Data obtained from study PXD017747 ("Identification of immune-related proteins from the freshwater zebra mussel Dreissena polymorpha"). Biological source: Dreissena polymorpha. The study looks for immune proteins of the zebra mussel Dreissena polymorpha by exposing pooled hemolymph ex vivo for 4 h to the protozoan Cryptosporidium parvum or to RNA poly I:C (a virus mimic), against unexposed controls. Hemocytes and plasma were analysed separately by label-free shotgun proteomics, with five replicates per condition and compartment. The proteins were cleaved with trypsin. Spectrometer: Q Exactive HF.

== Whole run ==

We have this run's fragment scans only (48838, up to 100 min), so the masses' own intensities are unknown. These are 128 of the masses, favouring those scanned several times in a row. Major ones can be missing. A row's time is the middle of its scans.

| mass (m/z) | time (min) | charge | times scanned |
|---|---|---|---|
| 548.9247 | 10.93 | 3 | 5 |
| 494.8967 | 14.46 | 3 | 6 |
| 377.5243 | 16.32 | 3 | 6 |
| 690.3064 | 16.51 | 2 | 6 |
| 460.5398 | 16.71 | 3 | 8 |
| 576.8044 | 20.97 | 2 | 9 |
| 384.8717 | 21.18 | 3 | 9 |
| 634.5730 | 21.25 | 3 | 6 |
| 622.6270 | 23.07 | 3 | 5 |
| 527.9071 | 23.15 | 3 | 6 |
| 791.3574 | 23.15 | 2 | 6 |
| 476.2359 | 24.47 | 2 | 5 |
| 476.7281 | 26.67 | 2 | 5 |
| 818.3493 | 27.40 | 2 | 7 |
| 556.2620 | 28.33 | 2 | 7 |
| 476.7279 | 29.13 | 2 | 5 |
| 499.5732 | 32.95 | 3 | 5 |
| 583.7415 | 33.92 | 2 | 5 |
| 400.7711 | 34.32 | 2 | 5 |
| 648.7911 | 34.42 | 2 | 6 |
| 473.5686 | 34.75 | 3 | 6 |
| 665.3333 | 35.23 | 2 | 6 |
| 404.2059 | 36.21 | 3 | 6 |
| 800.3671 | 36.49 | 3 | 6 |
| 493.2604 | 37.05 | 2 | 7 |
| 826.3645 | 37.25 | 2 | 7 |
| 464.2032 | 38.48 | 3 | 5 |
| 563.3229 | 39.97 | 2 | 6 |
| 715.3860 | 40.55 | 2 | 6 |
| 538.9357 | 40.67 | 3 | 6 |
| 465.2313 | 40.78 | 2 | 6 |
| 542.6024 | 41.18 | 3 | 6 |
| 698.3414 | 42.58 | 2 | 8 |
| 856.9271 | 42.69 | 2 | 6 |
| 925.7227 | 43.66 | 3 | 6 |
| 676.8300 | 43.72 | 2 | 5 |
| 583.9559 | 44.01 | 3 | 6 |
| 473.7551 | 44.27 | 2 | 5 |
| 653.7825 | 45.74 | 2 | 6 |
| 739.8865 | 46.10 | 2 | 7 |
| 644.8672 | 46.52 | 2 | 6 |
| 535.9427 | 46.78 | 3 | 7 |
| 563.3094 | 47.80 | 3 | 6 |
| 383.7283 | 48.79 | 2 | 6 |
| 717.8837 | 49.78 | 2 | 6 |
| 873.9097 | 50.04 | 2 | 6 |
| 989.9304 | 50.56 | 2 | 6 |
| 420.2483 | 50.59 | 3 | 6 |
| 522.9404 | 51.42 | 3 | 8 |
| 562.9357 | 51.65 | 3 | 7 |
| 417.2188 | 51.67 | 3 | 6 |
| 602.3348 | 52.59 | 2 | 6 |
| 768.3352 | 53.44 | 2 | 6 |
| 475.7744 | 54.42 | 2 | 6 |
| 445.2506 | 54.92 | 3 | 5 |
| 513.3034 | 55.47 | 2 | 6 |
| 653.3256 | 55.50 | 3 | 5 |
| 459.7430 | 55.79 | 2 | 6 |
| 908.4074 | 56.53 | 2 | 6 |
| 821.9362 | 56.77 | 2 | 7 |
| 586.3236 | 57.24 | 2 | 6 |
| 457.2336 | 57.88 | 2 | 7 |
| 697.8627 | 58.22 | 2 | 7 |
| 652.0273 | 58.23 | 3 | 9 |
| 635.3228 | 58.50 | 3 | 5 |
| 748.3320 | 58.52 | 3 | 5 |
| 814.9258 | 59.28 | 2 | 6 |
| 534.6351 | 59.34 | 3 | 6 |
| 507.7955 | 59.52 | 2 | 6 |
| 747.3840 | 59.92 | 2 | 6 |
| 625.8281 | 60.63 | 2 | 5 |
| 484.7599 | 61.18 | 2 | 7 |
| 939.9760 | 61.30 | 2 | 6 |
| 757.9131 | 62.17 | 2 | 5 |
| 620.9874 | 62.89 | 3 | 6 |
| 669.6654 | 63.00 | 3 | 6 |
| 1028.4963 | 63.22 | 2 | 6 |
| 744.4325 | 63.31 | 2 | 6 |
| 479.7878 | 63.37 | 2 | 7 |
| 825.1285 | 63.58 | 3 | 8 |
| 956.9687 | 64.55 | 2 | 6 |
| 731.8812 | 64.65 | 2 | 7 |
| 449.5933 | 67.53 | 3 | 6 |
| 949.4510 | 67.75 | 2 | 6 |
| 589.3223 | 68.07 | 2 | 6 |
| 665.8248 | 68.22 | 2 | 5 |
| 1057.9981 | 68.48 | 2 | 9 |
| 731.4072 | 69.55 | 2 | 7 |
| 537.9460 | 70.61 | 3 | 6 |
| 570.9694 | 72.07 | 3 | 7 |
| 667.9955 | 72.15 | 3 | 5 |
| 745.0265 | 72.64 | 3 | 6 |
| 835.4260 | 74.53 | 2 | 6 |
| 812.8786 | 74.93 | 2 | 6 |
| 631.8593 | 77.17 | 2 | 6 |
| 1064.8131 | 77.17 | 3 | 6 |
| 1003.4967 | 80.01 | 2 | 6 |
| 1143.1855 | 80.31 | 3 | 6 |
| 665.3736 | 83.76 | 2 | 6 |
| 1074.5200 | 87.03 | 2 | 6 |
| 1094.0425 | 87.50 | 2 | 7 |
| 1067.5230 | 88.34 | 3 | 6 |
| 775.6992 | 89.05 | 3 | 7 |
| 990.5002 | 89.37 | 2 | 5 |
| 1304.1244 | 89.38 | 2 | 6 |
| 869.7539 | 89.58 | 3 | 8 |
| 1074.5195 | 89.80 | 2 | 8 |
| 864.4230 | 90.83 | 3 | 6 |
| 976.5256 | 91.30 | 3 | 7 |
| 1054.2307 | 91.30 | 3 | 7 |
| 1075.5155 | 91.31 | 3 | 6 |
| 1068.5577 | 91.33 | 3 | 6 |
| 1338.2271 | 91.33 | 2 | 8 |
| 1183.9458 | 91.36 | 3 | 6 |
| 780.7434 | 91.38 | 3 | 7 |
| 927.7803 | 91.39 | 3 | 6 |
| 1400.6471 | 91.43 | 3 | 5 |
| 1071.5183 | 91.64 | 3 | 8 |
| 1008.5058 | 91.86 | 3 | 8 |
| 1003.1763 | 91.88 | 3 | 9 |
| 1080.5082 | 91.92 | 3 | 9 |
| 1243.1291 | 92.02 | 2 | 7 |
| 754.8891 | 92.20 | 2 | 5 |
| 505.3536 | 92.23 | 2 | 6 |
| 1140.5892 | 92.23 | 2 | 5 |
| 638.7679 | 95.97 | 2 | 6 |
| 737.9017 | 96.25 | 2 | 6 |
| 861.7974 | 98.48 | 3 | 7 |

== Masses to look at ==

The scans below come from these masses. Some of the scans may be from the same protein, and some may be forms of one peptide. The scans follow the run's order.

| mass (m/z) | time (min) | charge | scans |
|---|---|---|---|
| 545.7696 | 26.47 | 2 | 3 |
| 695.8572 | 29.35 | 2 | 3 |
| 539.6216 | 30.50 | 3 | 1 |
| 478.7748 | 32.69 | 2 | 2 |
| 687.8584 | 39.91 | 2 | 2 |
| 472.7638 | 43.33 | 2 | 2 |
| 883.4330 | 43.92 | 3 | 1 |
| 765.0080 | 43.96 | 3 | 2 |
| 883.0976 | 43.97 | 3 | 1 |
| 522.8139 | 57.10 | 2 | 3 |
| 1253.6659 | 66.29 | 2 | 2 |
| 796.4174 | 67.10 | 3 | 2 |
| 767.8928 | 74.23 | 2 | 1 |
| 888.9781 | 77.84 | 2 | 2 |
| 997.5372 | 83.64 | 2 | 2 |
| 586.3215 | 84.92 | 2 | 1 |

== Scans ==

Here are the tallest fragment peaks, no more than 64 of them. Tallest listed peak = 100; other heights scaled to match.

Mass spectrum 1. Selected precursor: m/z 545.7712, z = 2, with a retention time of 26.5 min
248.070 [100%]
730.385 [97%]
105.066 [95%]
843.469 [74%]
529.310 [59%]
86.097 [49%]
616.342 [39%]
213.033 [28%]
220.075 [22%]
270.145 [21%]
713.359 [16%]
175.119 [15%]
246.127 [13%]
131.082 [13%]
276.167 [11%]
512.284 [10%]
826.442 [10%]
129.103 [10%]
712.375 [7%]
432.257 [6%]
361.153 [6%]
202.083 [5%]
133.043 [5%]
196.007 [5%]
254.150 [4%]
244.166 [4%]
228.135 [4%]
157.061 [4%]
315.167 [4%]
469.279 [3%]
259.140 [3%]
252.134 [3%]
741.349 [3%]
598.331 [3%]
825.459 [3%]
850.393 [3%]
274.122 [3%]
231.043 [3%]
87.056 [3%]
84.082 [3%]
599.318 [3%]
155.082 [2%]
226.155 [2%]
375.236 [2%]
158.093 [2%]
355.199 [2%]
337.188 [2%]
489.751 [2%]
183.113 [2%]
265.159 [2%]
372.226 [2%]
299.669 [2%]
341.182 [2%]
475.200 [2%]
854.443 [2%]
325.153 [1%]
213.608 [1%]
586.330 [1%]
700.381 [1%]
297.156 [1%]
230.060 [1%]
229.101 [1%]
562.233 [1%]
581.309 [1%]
Best hit: SC(+57.02)INSPGVTR (likely, 75%); or other (long shot, 25%)
Labelled peaks:
ion	m/z
L/I immonium	86.097
N immonium	87.056
C(cam) immonium	133.043
PG internal	155.082
y1-17	158.093
y1	175.119
NS internal	202.083
a2	220.075
IN internal	228.135
b2-18	230.060
C(+57.02)I-28 internal	246.127
b2	248.070
PGV internal	254.150
y2-17	259.140
y5^2+	265.159
C(+57.02)I internal	274.122
y2	276.167
INS-18 internal	297.156
y6-18^2+	299.669
INS internal	315.167
SPGV internal	341.182
PGVT internal	355.199
b3	361.153
y3	375.236
y4	432.257
b4	475.200
y5-17	512.284
y5	529.310
b5	562.233
y6-18	598.331
y6-17	599.318
y6	616.342
y7-18	712.375
y7-17	713.359
y7	730.385
y8-18	825.459
y8-17	826.442
y8	843.469

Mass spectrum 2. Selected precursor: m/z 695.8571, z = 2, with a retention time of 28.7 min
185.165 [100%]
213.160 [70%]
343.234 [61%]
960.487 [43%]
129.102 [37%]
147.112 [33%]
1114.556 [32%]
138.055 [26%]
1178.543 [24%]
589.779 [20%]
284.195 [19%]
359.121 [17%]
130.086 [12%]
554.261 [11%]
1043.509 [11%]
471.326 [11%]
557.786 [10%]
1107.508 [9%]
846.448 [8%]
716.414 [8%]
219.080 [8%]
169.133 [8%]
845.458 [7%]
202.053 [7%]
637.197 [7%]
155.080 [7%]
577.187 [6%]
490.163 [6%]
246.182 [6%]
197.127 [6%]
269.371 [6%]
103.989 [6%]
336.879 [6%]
Best hit: VLAM(+15.99)DENMKPVK (near certain, 99%)
Labelled peaks:
ion	m/z
y1-18	129.102
y1-17	130.086
y1	147.112
PV-28 internal	169.133
a2	185.165
PV internal	197.127
b2	213.160
AM(+15.99) internal	219.080
y2	246.182
b3	284.195
y3	343.234
DEN internal	359.121
y4	471.326
DENM internal	490.163
y9^2+	554.261
y10^2+	589.779
y6	716.414
y7	845.458
y8	960.487
y9	1107.508
y10-64	1114.556
y10	1178.543

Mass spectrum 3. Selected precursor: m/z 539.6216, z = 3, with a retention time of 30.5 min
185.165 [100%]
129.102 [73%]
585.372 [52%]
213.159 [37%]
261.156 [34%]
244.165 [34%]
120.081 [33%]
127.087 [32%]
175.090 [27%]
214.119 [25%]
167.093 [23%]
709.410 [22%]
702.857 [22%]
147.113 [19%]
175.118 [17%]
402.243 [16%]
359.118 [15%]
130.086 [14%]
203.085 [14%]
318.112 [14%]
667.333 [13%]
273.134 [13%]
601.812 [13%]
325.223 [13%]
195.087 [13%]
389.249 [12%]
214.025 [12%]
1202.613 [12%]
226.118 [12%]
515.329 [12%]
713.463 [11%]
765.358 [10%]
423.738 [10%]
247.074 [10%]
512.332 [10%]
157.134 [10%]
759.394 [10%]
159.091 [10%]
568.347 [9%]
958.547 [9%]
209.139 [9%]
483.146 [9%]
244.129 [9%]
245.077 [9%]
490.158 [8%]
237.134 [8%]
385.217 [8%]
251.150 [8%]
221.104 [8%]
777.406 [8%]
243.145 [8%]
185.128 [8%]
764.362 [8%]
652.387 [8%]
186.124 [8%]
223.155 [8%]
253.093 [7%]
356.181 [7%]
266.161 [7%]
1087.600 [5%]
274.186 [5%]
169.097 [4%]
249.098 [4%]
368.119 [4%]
Compared with scan 2, this peptide measures about 226.14 Da heavier. The peaks in common include scan 2's b2 and y1. Shifted by that mass, divided by the ion's charge: scan 2's y9^2+ to 667.333 (y11^2+ here), y10^2+ to 702.857 (y12^2+ here).
Best hit: VLAMDENMKPVKNK (near certain, 99%)
Labelled peaks:
ion	m/z
y1-18	129.102
y1-17	130.086
y1	147.113
a2	185.165
b2	213.159
y2-18	243.145
y2-17	244.129
y2	261.156
AMD internal	318.112
KPV internal	325.223
DEN internal	359.118
y3	389.249
MDEN internal	490.158
y5-17	568.347
y5	585.372
y10^2+	601.812
y11^2+	667.333
y12^2+	702.857
y6	713.463
y13^2+	759.394
y8	958.547
y9	1087.600
y10	1202.613

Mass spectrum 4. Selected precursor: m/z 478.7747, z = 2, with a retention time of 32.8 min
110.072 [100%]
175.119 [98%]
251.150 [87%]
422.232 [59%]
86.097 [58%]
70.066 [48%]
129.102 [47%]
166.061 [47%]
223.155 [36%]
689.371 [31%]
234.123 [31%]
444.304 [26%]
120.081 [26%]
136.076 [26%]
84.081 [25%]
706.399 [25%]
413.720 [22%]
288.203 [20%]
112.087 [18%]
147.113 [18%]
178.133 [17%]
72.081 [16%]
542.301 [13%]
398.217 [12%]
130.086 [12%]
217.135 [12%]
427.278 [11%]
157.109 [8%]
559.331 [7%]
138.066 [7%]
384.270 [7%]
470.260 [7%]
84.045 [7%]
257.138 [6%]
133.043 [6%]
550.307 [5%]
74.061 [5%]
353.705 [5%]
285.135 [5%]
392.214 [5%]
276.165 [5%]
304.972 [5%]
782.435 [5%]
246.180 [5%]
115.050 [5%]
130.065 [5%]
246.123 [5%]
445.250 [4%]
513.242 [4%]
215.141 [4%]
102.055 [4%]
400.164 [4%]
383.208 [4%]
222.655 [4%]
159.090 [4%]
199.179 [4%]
Best hit: LHFDIRR (likely, 70%); or other (long shot, 30%)
Labelled peaks:
ion	m/z
L/I immonium	86.097
H immonium	110.072
R-17 immonium	112.087
F immonium	120.081
y1-18	157.109
y1	175.119
a2	223.155
b2	251.150
HF-28 internal	257.138
HF internal	285.135
y5^2+	353.705
b6-17^2+	383.208
b3	398.217
HFD internal	400.164
y6-17^2+	413.720
y6^2+	422.232
y3-17	427.278
y3	444.304
parent-17^2+	470.260
b4	513.242
y4-17	542.301
y4	559.331
y5-17	689.371
y5	706.399
b6	782.435

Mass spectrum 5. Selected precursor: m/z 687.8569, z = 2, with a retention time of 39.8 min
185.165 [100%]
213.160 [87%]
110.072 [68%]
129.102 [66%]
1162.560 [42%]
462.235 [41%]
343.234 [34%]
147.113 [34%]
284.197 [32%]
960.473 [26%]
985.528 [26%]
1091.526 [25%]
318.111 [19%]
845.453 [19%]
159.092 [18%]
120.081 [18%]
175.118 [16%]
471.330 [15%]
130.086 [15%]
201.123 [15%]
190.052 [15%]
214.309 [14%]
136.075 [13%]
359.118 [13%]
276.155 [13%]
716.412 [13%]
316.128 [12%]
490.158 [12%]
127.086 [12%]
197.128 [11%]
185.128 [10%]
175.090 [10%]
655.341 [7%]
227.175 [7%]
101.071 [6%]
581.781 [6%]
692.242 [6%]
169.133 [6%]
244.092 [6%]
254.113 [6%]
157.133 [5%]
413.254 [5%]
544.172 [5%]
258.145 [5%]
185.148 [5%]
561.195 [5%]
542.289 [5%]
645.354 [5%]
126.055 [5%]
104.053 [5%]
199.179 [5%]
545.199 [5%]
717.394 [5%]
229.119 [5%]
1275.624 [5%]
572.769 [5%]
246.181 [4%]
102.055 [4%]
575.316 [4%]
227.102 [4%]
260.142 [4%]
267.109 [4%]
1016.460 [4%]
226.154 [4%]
Compared with scan 2, the neutral mass is about 16.00 Da lighter. Recurring here: scan 2's b3, y1, y2, y3, y4, y6, y7 and y8. Moved by the same mass, divided by the ion's charge: scan 2's y9 to 1091.526, y10 to 1162.560, y10^2+ to 581.781.
Best hit: VLAMDENMKPVK (near certain, 99%)
Labelled peaks:
ion	m/z
E immonium	102.055
M immonium	104.053
y1-18	129.102
y1-17	130.086
y1	147.113
LA-28 internal	157.133
PV-28 internal	169.133
LA internal	185.128
a2	185.165
PV internal	197.128
b2	213.160
KP internal	226.154
EN internal	244.092
y2	246.181
MK internal	260.142
b3	284.197
AMD internal	318.111
y3	343.234
DEN internal	359.118
y4	471.330
MDEN internal	490.158
y10^2+	581.781
y6	716.412
y7	845.453
y8	960.473
y9	1091.526
y10	1162.560

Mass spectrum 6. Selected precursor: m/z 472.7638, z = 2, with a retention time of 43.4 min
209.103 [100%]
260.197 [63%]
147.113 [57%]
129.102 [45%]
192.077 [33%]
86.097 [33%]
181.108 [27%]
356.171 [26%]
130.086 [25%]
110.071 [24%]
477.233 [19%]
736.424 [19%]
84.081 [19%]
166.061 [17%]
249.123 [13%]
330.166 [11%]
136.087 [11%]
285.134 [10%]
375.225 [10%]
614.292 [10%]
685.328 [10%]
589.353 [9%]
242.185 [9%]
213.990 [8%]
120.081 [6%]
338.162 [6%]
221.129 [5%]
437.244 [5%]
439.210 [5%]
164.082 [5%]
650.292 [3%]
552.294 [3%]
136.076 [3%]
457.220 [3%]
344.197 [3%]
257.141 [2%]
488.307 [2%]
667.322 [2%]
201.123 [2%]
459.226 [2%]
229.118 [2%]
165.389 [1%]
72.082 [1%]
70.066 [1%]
Best hit: AHFTIN(+0.98)IK (near certain, 99%)
Labelled peaks:
ion	m/z
K-17 immonium	84.081
L/I immonium	86.097
H immonium	110.071
F immonium	120.081
y1-18	129.102
y1-17	130.086
y1	147.113
a2	181.108
IN(+0.98)-28 internal	201.123
b2	209.103
FT-28 internal	221.129
IN(+0.98) internal	229.118
y2-18	242.185
FT internal	249.123
HF-28 internal	257.141
y2	260.197
HF internal	285.134
TIN(+0.98) internal	330.166
b3-18	338.162
b3	356.171
y3	375.225
y7^2+	437.244
b4-18	439.210
b4	457.220
FTIN(+0.98) internal	477.233
y4	488.307
b5-18	552.294
y5	589.353
b6-18	667.322
b6	685.328
y6	736.424

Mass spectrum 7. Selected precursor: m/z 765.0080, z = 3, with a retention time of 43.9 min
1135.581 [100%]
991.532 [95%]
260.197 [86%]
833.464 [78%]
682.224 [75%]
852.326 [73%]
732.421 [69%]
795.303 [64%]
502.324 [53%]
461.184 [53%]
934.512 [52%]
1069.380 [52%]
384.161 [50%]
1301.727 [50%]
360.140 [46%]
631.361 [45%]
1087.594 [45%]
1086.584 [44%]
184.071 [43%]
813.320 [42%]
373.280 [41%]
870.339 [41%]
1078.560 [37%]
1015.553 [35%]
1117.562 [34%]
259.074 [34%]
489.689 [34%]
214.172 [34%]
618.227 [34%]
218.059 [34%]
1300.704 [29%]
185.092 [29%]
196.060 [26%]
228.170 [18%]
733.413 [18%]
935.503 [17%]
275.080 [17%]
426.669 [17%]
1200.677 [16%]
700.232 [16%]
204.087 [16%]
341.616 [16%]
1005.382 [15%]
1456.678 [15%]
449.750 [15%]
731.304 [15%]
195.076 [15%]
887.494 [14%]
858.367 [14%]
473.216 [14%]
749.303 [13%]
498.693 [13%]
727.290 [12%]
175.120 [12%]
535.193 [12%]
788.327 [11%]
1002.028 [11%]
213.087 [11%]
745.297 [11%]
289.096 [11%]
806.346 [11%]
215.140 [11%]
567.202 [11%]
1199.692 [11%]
Best hit: EM(+15.99)GNHDLGC(+57.02)GAGSGTTTEEILK (near certain, 99%)
Labelled peaks:
ion	m/z
b2-64	213.087
GC(+57.02) internal	218.059
b2-18	259.074
y2	260.197
GC(+57.02)G internal	275.080
C(+57.02)GA internal	289.096
b6-18^2+	341.616
TEE internal	360.140
y3	373.280
b8-18^2+	426.669
y4	502.324
b10-18^2+	535.193
b5-18	567.202
y5	631.361
b6-18	682.224
b6	700.232
y6	732.421
b7-18	795.303
b8-64	806.346
b7	813.320
y7	833.464
b8-18	852.326
b8	870.339
y8	934.512
y9	991.532
b10-18	1069.380
y10	1078.560
y11-18	1117.562
y11	1135.581

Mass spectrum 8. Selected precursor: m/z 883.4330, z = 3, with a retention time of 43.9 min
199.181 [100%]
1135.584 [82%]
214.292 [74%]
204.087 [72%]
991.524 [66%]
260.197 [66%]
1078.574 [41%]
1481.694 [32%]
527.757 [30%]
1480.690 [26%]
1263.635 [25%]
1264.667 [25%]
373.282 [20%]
Best hit: LLKEM(+15.99)GNHDLGC(+57.02)GAGSGTTTEEILK picked at isotope +1 (very likely, 85%); or other (long shot, 15%)
Labelled peaks:
ion	m/z
a2	199.181
y2	260.197
y3	373.282
b9^2+	527.757
y9	991.524
y10	1078.574
y11	1135.584
y13	1263.635
y15	1480.690
y15 M+1	1481.694

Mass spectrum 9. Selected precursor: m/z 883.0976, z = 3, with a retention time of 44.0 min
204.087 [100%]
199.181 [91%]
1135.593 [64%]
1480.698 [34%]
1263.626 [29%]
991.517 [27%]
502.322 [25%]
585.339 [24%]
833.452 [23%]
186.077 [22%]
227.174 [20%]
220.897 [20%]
Compared with scan 7, this peptide measures about 354.27 Da heavier. The peaks in common include that scan's y4, y7, y9 and y11.
Best hit: LLKEM(+15.99)GNHDLGC(+57.02)GAGSGTTTEEILK (very likely, 90%)
Labelled peaks:
ion	m/z
a2	199.181
b2	227.174
y4	502.322
y7	833.452
y9	991.517
y11	1135.593
y13	1263.626
y15	1480.698

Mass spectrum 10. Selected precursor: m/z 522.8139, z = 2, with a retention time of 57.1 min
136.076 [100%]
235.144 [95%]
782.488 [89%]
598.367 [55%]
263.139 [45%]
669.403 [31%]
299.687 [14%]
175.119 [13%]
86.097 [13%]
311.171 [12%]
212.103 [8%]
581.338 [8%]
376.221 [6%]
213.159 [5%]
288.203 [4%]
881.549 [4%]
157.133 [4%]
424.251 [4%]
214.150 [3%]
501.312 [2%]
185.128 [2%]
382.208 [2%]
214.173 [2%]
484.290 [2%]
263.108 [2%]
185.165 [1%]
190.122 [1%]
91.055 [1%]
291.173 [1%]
Best hit: YVLAPNVIR (toss-up, 50%); or YVIAPNVIR (toss-up, 50%)
Labelled peaks (best match):
ion	m/z
L/I immonium	86.097
Y immonium	136.076
LA-28 internal	157.133
y1	175.119
LA internal	185.128
VL-28 internal	185.165
PN internal	212.103
VL internal	213.159
a2	235.144
b2	263.139
y2	288.203
y5-17^2+	291.173
y5^2+	299.687
PNV internal	311.171
b3	376.221
APNV internal	382.208
y4-17	484.290
y4	501.312
y5-17	581.338
y5	598.367
y6	669.403
y7	782.488
y8	881.549

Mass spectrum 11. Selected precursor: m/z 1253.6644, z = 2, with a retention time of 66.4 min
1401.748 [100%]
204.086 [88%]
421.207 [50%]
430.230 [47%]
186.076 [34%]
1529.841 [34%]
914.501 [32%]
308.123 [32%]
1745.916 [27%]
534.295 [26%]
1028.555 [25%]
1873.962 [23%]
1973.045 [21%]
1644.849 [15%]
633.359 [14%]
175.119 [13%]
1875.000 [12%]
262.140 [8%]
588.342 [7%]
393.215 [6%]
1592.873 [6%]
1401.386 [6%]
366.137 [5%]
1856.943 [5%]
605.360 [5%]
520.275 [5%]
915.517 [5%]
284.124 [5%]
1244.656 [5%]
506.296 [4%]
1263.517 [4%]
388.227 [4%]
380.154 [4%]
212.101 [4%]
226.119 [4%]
Best hit: SGYLIVQTDKPLYNPTQTVNVR (near certain, 99%)
Labelled peaks:
ion	m/z
y1	175.119
NP internal	212.101
b3	308.123
y3	388.227
a4	393.215
b4	421.207
TQTV internal	430.230
a5	506.296
b5	534.295
y5	588.342
a6	605.360
b6	633.359
y8	914.501
y9	1028.555
parent-18^2+	1244.656
y12	1401.748
y13	1529.841
y14	1644.849
y15	1745.916
y16-17	1856.943
y16	1873.962
y17	1973.045

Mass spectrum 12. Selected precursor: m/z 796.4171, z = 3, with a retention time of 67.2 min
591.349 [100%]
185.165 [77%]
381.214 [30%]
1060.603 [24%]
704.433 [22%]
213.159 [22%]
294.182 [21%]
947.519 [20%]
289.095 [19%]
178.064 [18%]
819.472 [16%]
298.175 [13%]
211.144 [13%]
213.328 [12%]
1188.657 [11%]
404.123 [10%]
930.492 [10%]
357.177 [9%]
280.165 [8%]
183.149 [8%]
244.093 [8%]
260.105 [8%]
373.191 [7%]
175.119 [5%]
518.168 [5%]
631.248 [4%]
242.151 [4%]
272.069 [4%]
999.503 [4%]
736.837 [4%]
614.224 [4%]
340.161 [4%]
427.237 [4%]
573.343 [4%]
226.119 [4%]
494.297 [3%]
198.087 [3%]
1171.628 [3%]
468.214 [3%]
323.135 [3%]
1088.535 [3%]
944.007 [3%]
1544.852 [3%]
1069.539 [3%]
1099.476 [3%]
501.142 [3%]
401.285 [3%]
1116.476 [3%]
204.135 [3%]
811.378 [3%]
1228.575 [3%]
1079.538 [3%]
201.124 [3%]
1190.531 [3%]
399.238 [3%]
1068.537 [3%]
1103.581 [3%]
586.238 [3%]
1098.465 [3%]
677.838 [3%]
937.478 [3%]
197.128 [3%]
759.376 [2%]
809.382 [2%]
Best hit: LVC(+57.02)QDNLNNKQIQDIPLSFK (near certain, 99%)
Labelled peaks:
ion	m/z
IP-28 internal	183.149
a2	185.165
LS internal	201.124
IP internal	211.144
b2	213.159
QI internal	242.151
QD internal	244.093
VC(+57.02) internal	260.105
PLS-18 internal	280.165
C(+57.02)Q internal	289.095
y2	294.182
PLS internal	298.175
IQD internal	357.177
b3	373.191
y3	381.214
C(+57.02)QD internal	404.123
y4	494.297
C(+57.02)QDN internal	518.168
y5-18	573.343
y5	591.349
y6	704.433
y7	819.472
y8-17	930.492
y16^2+	944.007
y8	947.519
y17-17^2+	999.503
y9	1060.603
y18-17^2+	1079.538
y10-17	1171.628
y10	1188.657
y13	1544.852

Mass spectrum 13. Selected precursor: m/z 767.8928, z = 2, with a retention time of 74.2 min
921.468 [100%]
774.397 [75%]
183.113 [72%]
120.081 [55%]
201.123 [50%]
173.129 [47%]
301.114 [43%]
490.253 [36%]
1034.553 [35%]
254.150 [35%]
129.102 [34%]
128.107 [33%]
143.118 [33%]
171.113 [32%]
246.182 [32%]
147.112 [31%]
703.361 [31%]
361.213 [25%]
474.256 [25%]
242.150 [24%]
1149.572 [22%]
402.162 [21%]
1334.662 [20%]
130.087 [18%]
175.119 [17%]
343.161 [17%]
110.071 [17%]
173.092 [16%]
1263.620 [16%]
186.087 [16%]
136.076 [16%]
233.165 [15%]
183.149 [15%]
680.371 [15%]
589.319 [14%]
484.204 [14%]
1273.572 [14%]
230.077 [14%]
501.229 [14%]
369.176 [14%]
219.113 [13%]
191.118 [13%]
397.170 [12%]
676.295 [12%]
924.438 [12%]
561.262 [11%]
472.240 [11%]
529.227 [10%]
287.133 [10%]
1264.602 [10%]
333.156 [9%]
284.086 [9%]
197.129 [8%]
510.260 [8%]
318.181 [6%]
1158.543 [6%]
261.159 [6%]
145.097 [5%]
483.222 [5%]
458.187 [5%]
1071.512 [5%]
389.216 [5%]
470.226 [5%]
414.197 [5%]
Best hit: VTANDLFANVEDVK (near certain, 99%)
Labelled peaks:
ion	m/z
F immonium	120.081
y1-18	129.102
y1-17	130.087
TA-28 internal	145.097
y1	147.112
TA internal	173.092
a2	173.129
b2-18	183.113
AN internal	186.087
FA-28 internal	191.118
b2	201.123
FA internal	219.113
ND internal	230.077
y2	246.182
b3-18	254.150
TAN internal	287.133
AND internal	301.114
FAN internal	333.156
NDL internal	343.161
y3	361.213
b4-17	369.176
TAND internal	402.162
ANDL internal	414.197
NVED internal	458.187
y4-18	472.240
b5-18	483.222
b5-17	484.204
y4	490.253
b5	501.229
y5	589.319
y6	703.361
y7	774.397
y8	921.468
y9	1034.553
y10	1149.572
y11	1263.620
y12	1334.662
Likely also present: IFDSFEDGIYATR (2+, m/z 767.36): y1 175.119, b2 261.159, y6 680.371, y8 924.438, y9 1071.512, y10 1158.543, y11 1273.572

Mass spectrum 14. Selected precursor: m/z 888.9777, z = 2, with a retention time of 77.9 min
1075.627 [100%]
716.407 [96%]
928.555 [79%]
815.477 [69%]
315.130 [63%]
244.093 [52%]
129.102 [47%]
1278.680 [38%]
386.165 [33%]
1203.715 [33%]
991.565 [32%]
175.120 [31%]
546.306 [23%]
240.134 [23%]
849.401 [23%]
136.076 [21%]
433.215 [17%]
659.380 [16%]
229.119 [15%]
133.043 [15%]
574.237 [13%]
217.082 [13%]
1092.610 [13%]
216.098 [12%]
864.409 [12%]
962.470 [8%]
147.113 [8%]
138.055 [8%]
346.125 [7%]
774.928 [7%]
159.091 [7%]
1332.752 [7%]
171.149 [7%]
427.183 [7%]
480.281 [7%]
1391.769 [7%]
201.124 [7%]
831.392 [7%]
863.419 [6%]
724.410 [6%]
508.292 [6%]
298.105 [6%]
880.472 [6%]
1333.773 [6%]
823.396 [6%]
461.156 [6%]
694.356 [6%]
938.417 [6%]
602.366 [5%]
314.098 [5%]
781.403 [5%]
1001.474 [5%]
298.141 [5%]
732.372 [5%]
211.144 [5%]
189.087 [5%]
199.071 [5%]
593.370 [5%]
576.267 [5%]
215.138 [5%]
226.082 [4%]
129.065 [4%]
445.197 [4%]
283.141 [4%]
Best hit: LDSQ(+0.98)EKFLVGILGSNR (near certain, 99%)
Labelled peaks:
ion	m/z
y1	175.120
SQ(+0.98)-28 internal	189.087
SQ(+0.98)-18 internal	199.071
a2	201.124
SQ(+0.98) internal	217.082
b2	229.119
b3-18	298.141
SQ(+0.98)E internal	346.125
b4-18	427.183
y4	433.215
b4	445.197
DSQ(+0.98)E internal	461.156
y5	546.306
b5	574.237
y11-18^2+	593.370
y11^2+	602.366
y6	659.380
y7	716.407
y14^2+	774.928
y8	815.477
b7-18	831.392
b7	849.401
parent-17^2+	880.472
y9	928.555
b8	962.470
y10	1075.627
y11	1203.715
y12	1332.752

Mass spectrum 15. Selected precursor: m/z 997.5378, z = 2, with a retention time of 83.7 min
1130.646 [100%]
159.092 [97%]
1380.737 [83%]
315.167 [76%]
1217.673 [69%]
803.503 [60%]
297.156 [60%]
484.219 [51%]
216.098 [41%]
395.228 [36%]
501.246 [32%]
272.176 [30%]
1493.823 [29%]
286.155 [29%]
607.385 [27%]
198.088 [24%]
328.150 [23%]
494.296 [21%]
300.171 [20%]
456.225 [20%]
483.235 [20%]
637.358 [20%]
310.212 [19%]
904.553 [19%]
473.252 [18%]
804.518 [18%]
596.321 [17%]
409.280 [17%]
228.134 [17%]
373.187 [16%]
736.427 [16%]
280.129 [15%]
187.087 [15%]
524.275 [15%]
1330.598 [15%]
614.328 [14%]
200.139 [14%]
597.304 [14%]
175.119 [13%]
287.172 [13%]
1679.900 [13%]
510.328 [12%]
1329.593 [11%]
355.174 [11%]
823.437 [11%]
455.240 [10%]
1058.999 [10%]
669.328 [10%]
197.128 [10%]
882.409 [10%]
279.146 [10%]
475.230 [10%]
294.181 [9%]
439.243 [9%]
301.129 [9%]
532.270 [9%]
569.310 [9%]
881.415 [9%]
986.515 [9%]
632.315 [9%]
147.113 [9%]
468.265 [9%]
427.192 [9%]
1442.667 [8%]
Best hit: QSVWIYSPETPVLVTFK (near certain, 99%)
Labelled peaks:
ion	m/z
y1	147.113
W immonium	159.092
PV internal	197.128
b2-18	198.088
b2	216.098
WI-28 internal	272.176
VW internal	286.155
a3	287.172
y2	294.181
b3-18	297.156
WI internal	300.171
PVL internal	310.212
b3	315.167
PET internal	328.150
SVW-18 internal	355.174
SVW internal	373.187
y3	395.228
PVLV internal	409.280
a4	473.252
b4-18	483.235
b4-17	484.219
y4	494.296
b4	501.246
PVLVT internal	510.328
b5-18	596.321
b5-17	597.304
y5	607.385
b5	614.328
PETPVL internal	637.358
y7	803.503
y8	904.553
y10	1130.646
y11	1217.673
y12	1380.737
y13	1493.823
y14	1679.900
Likely also present: FAWNIQIPGGSQFVLGFNEPDHGEQAK (3+, m/z 996.16): y5 532.270, b5 632.315, y6 669.328, y8 881.415

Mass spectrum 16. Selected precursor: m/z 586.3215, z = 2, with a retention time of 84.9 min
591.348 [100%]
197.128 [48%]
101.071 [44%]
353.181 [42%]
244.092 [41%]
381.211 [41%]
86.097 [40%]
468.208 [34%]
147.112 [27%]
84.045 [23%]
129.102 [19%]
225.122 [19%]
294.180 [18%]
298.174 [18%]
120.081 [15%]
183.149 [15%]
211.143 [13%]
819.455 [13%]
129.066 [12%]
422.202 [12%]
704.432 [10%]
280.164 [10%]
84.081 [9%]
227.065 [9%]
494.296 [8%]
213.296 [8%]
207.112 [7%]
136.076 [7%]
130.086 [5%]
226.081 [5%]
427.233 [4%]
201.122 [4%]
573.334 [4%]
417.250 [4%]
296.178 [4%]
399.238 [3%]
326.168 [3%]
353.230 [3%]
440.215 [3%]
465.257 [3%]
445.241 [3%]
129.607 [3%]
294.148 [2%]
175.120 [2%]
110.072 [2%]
Relative to scan 12, this peptide measures about 1215.60 Da lighter. The peaks in common include scan 12's y2, y3, y4, y5, y6 and y7.
Best hit: (-17.03)-QIQDIPLSFK (near certain, 99%)
Labelled peaks:
ion	m/z
a1	84.045
K-17 immonium	84.081
L/I immonium	86.097
Q immonium	101.071
F immonium	120.081
y1-18	129.102
y1-17	130.086
y1	147.112
IP-28 internal	183.149
a2	197.128
LS internal	201.122
b2-18	207.112
IP internal	211.143
b2	225.122
QD internal	244.092
PLS-18 internal	280.164
y2	294.180
y5^2+	296.178
PLS internal	298.174
DIP internal	326.168
b3	353.181
y3	381.211
a4	440.215
PLSF internal	445.241
y8-18^2+	465.257
b4	468.208
y4	494.296
y5-18	573.334
y5	591.348
y6	704.432
y7	819.455

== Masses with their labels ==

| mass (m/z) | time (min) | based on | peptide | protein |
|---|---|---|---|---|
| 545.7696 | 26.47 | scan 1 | SC(+57.02)INSPGVTR (uncertain) | a variant or close relative of NTR domain-containing protein (A0A9D4E2J1), if the peptide is right |
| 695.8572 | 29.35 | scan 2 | VLAM(+15.99)DENMKPVK | NTR domain-containing protein (A0A9D4E2J1) |
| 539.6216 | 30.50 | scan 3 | VLAMDENMKPVKNK | NTR domain-containing protein (A0A9D4E2J1) |
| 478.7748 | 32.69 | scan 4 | LHFDIRR (uncertain) | a variant or close relative of NTR domain-containing protein (A0A9D4E2J1), if the peptide is right |
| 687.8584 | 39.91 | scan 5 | VLAMDENMKPVK | NTR domain-containing protein (A0A9D4E2J1) |
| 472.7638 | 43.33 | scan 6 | AHFTIN(+0.98)IK | a variant or close relative of NTR domain-containing protein (A0A9D4E2J1) |
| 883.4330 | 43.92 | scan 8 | LLKEM(+15.99)GNHDLGC(+57.02)GAGSGTTTEEILK picked at isotope +1 | a variant or close relative of NTR domain-containing protein (A0A9D4E2J1) |
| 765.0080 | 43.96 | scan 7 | EM(+15.99)GNHDLGC(+57.02)GAGSGTTTEEILK | a variant or close relative of NTR domain-containing protein (A0A9D4E2J1) |
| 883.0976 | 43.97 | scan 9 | LLKEM(+15.99)GNHDLGC(+57.02)GAGSGTTTEEILK | a variant or close relative of NTR domain-containing protein (A0A9D4E2J1) |
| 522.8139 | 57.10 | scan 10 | YVLAPNVIR (I or L uncertain) | NTR domain-containing protein (A0A9D4E2J1) |
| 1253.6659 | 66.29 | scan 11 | SGYLIVQTDKPLYNPTQTVNVR | NTR domain-containing protein (A0A9D4E2J1) |
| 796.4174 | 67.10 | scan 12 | LVC(+57.02)QDNLNNKQIQDIPLSFK | NTR domain-containing protein (A0A9D4E2J1) |
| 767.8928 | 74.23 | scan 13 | VTANDLFANVEDVK | NTR domain-containing protein (A0A9D4E2J1) |
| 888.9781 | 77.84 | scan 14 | LDSQ(+0.98)EKFLVGILGSNR | NTR domain-containing protein (A0A9D4E2J1) |
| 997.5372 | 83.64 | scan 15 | QSVWIYSPETPVLVTFK | NTR domain-containing protein (A0A9D4E2J1) |
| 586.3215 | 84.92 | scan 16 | (-17.03)-QIQDIPLSFK | NTR domain-containing protein (A0A9D4E2J1) |

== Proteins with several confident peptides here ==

- Scans 2, 3, 5, 6, 7, 8, 9, 10, 11, 12, 13, 14, 15 and 16: 12 peptides of NTR domain-containing protein (DPMN_172131, A0A9D4E2J1) or of its close relatives. Scans 1 and 4 may belong here too.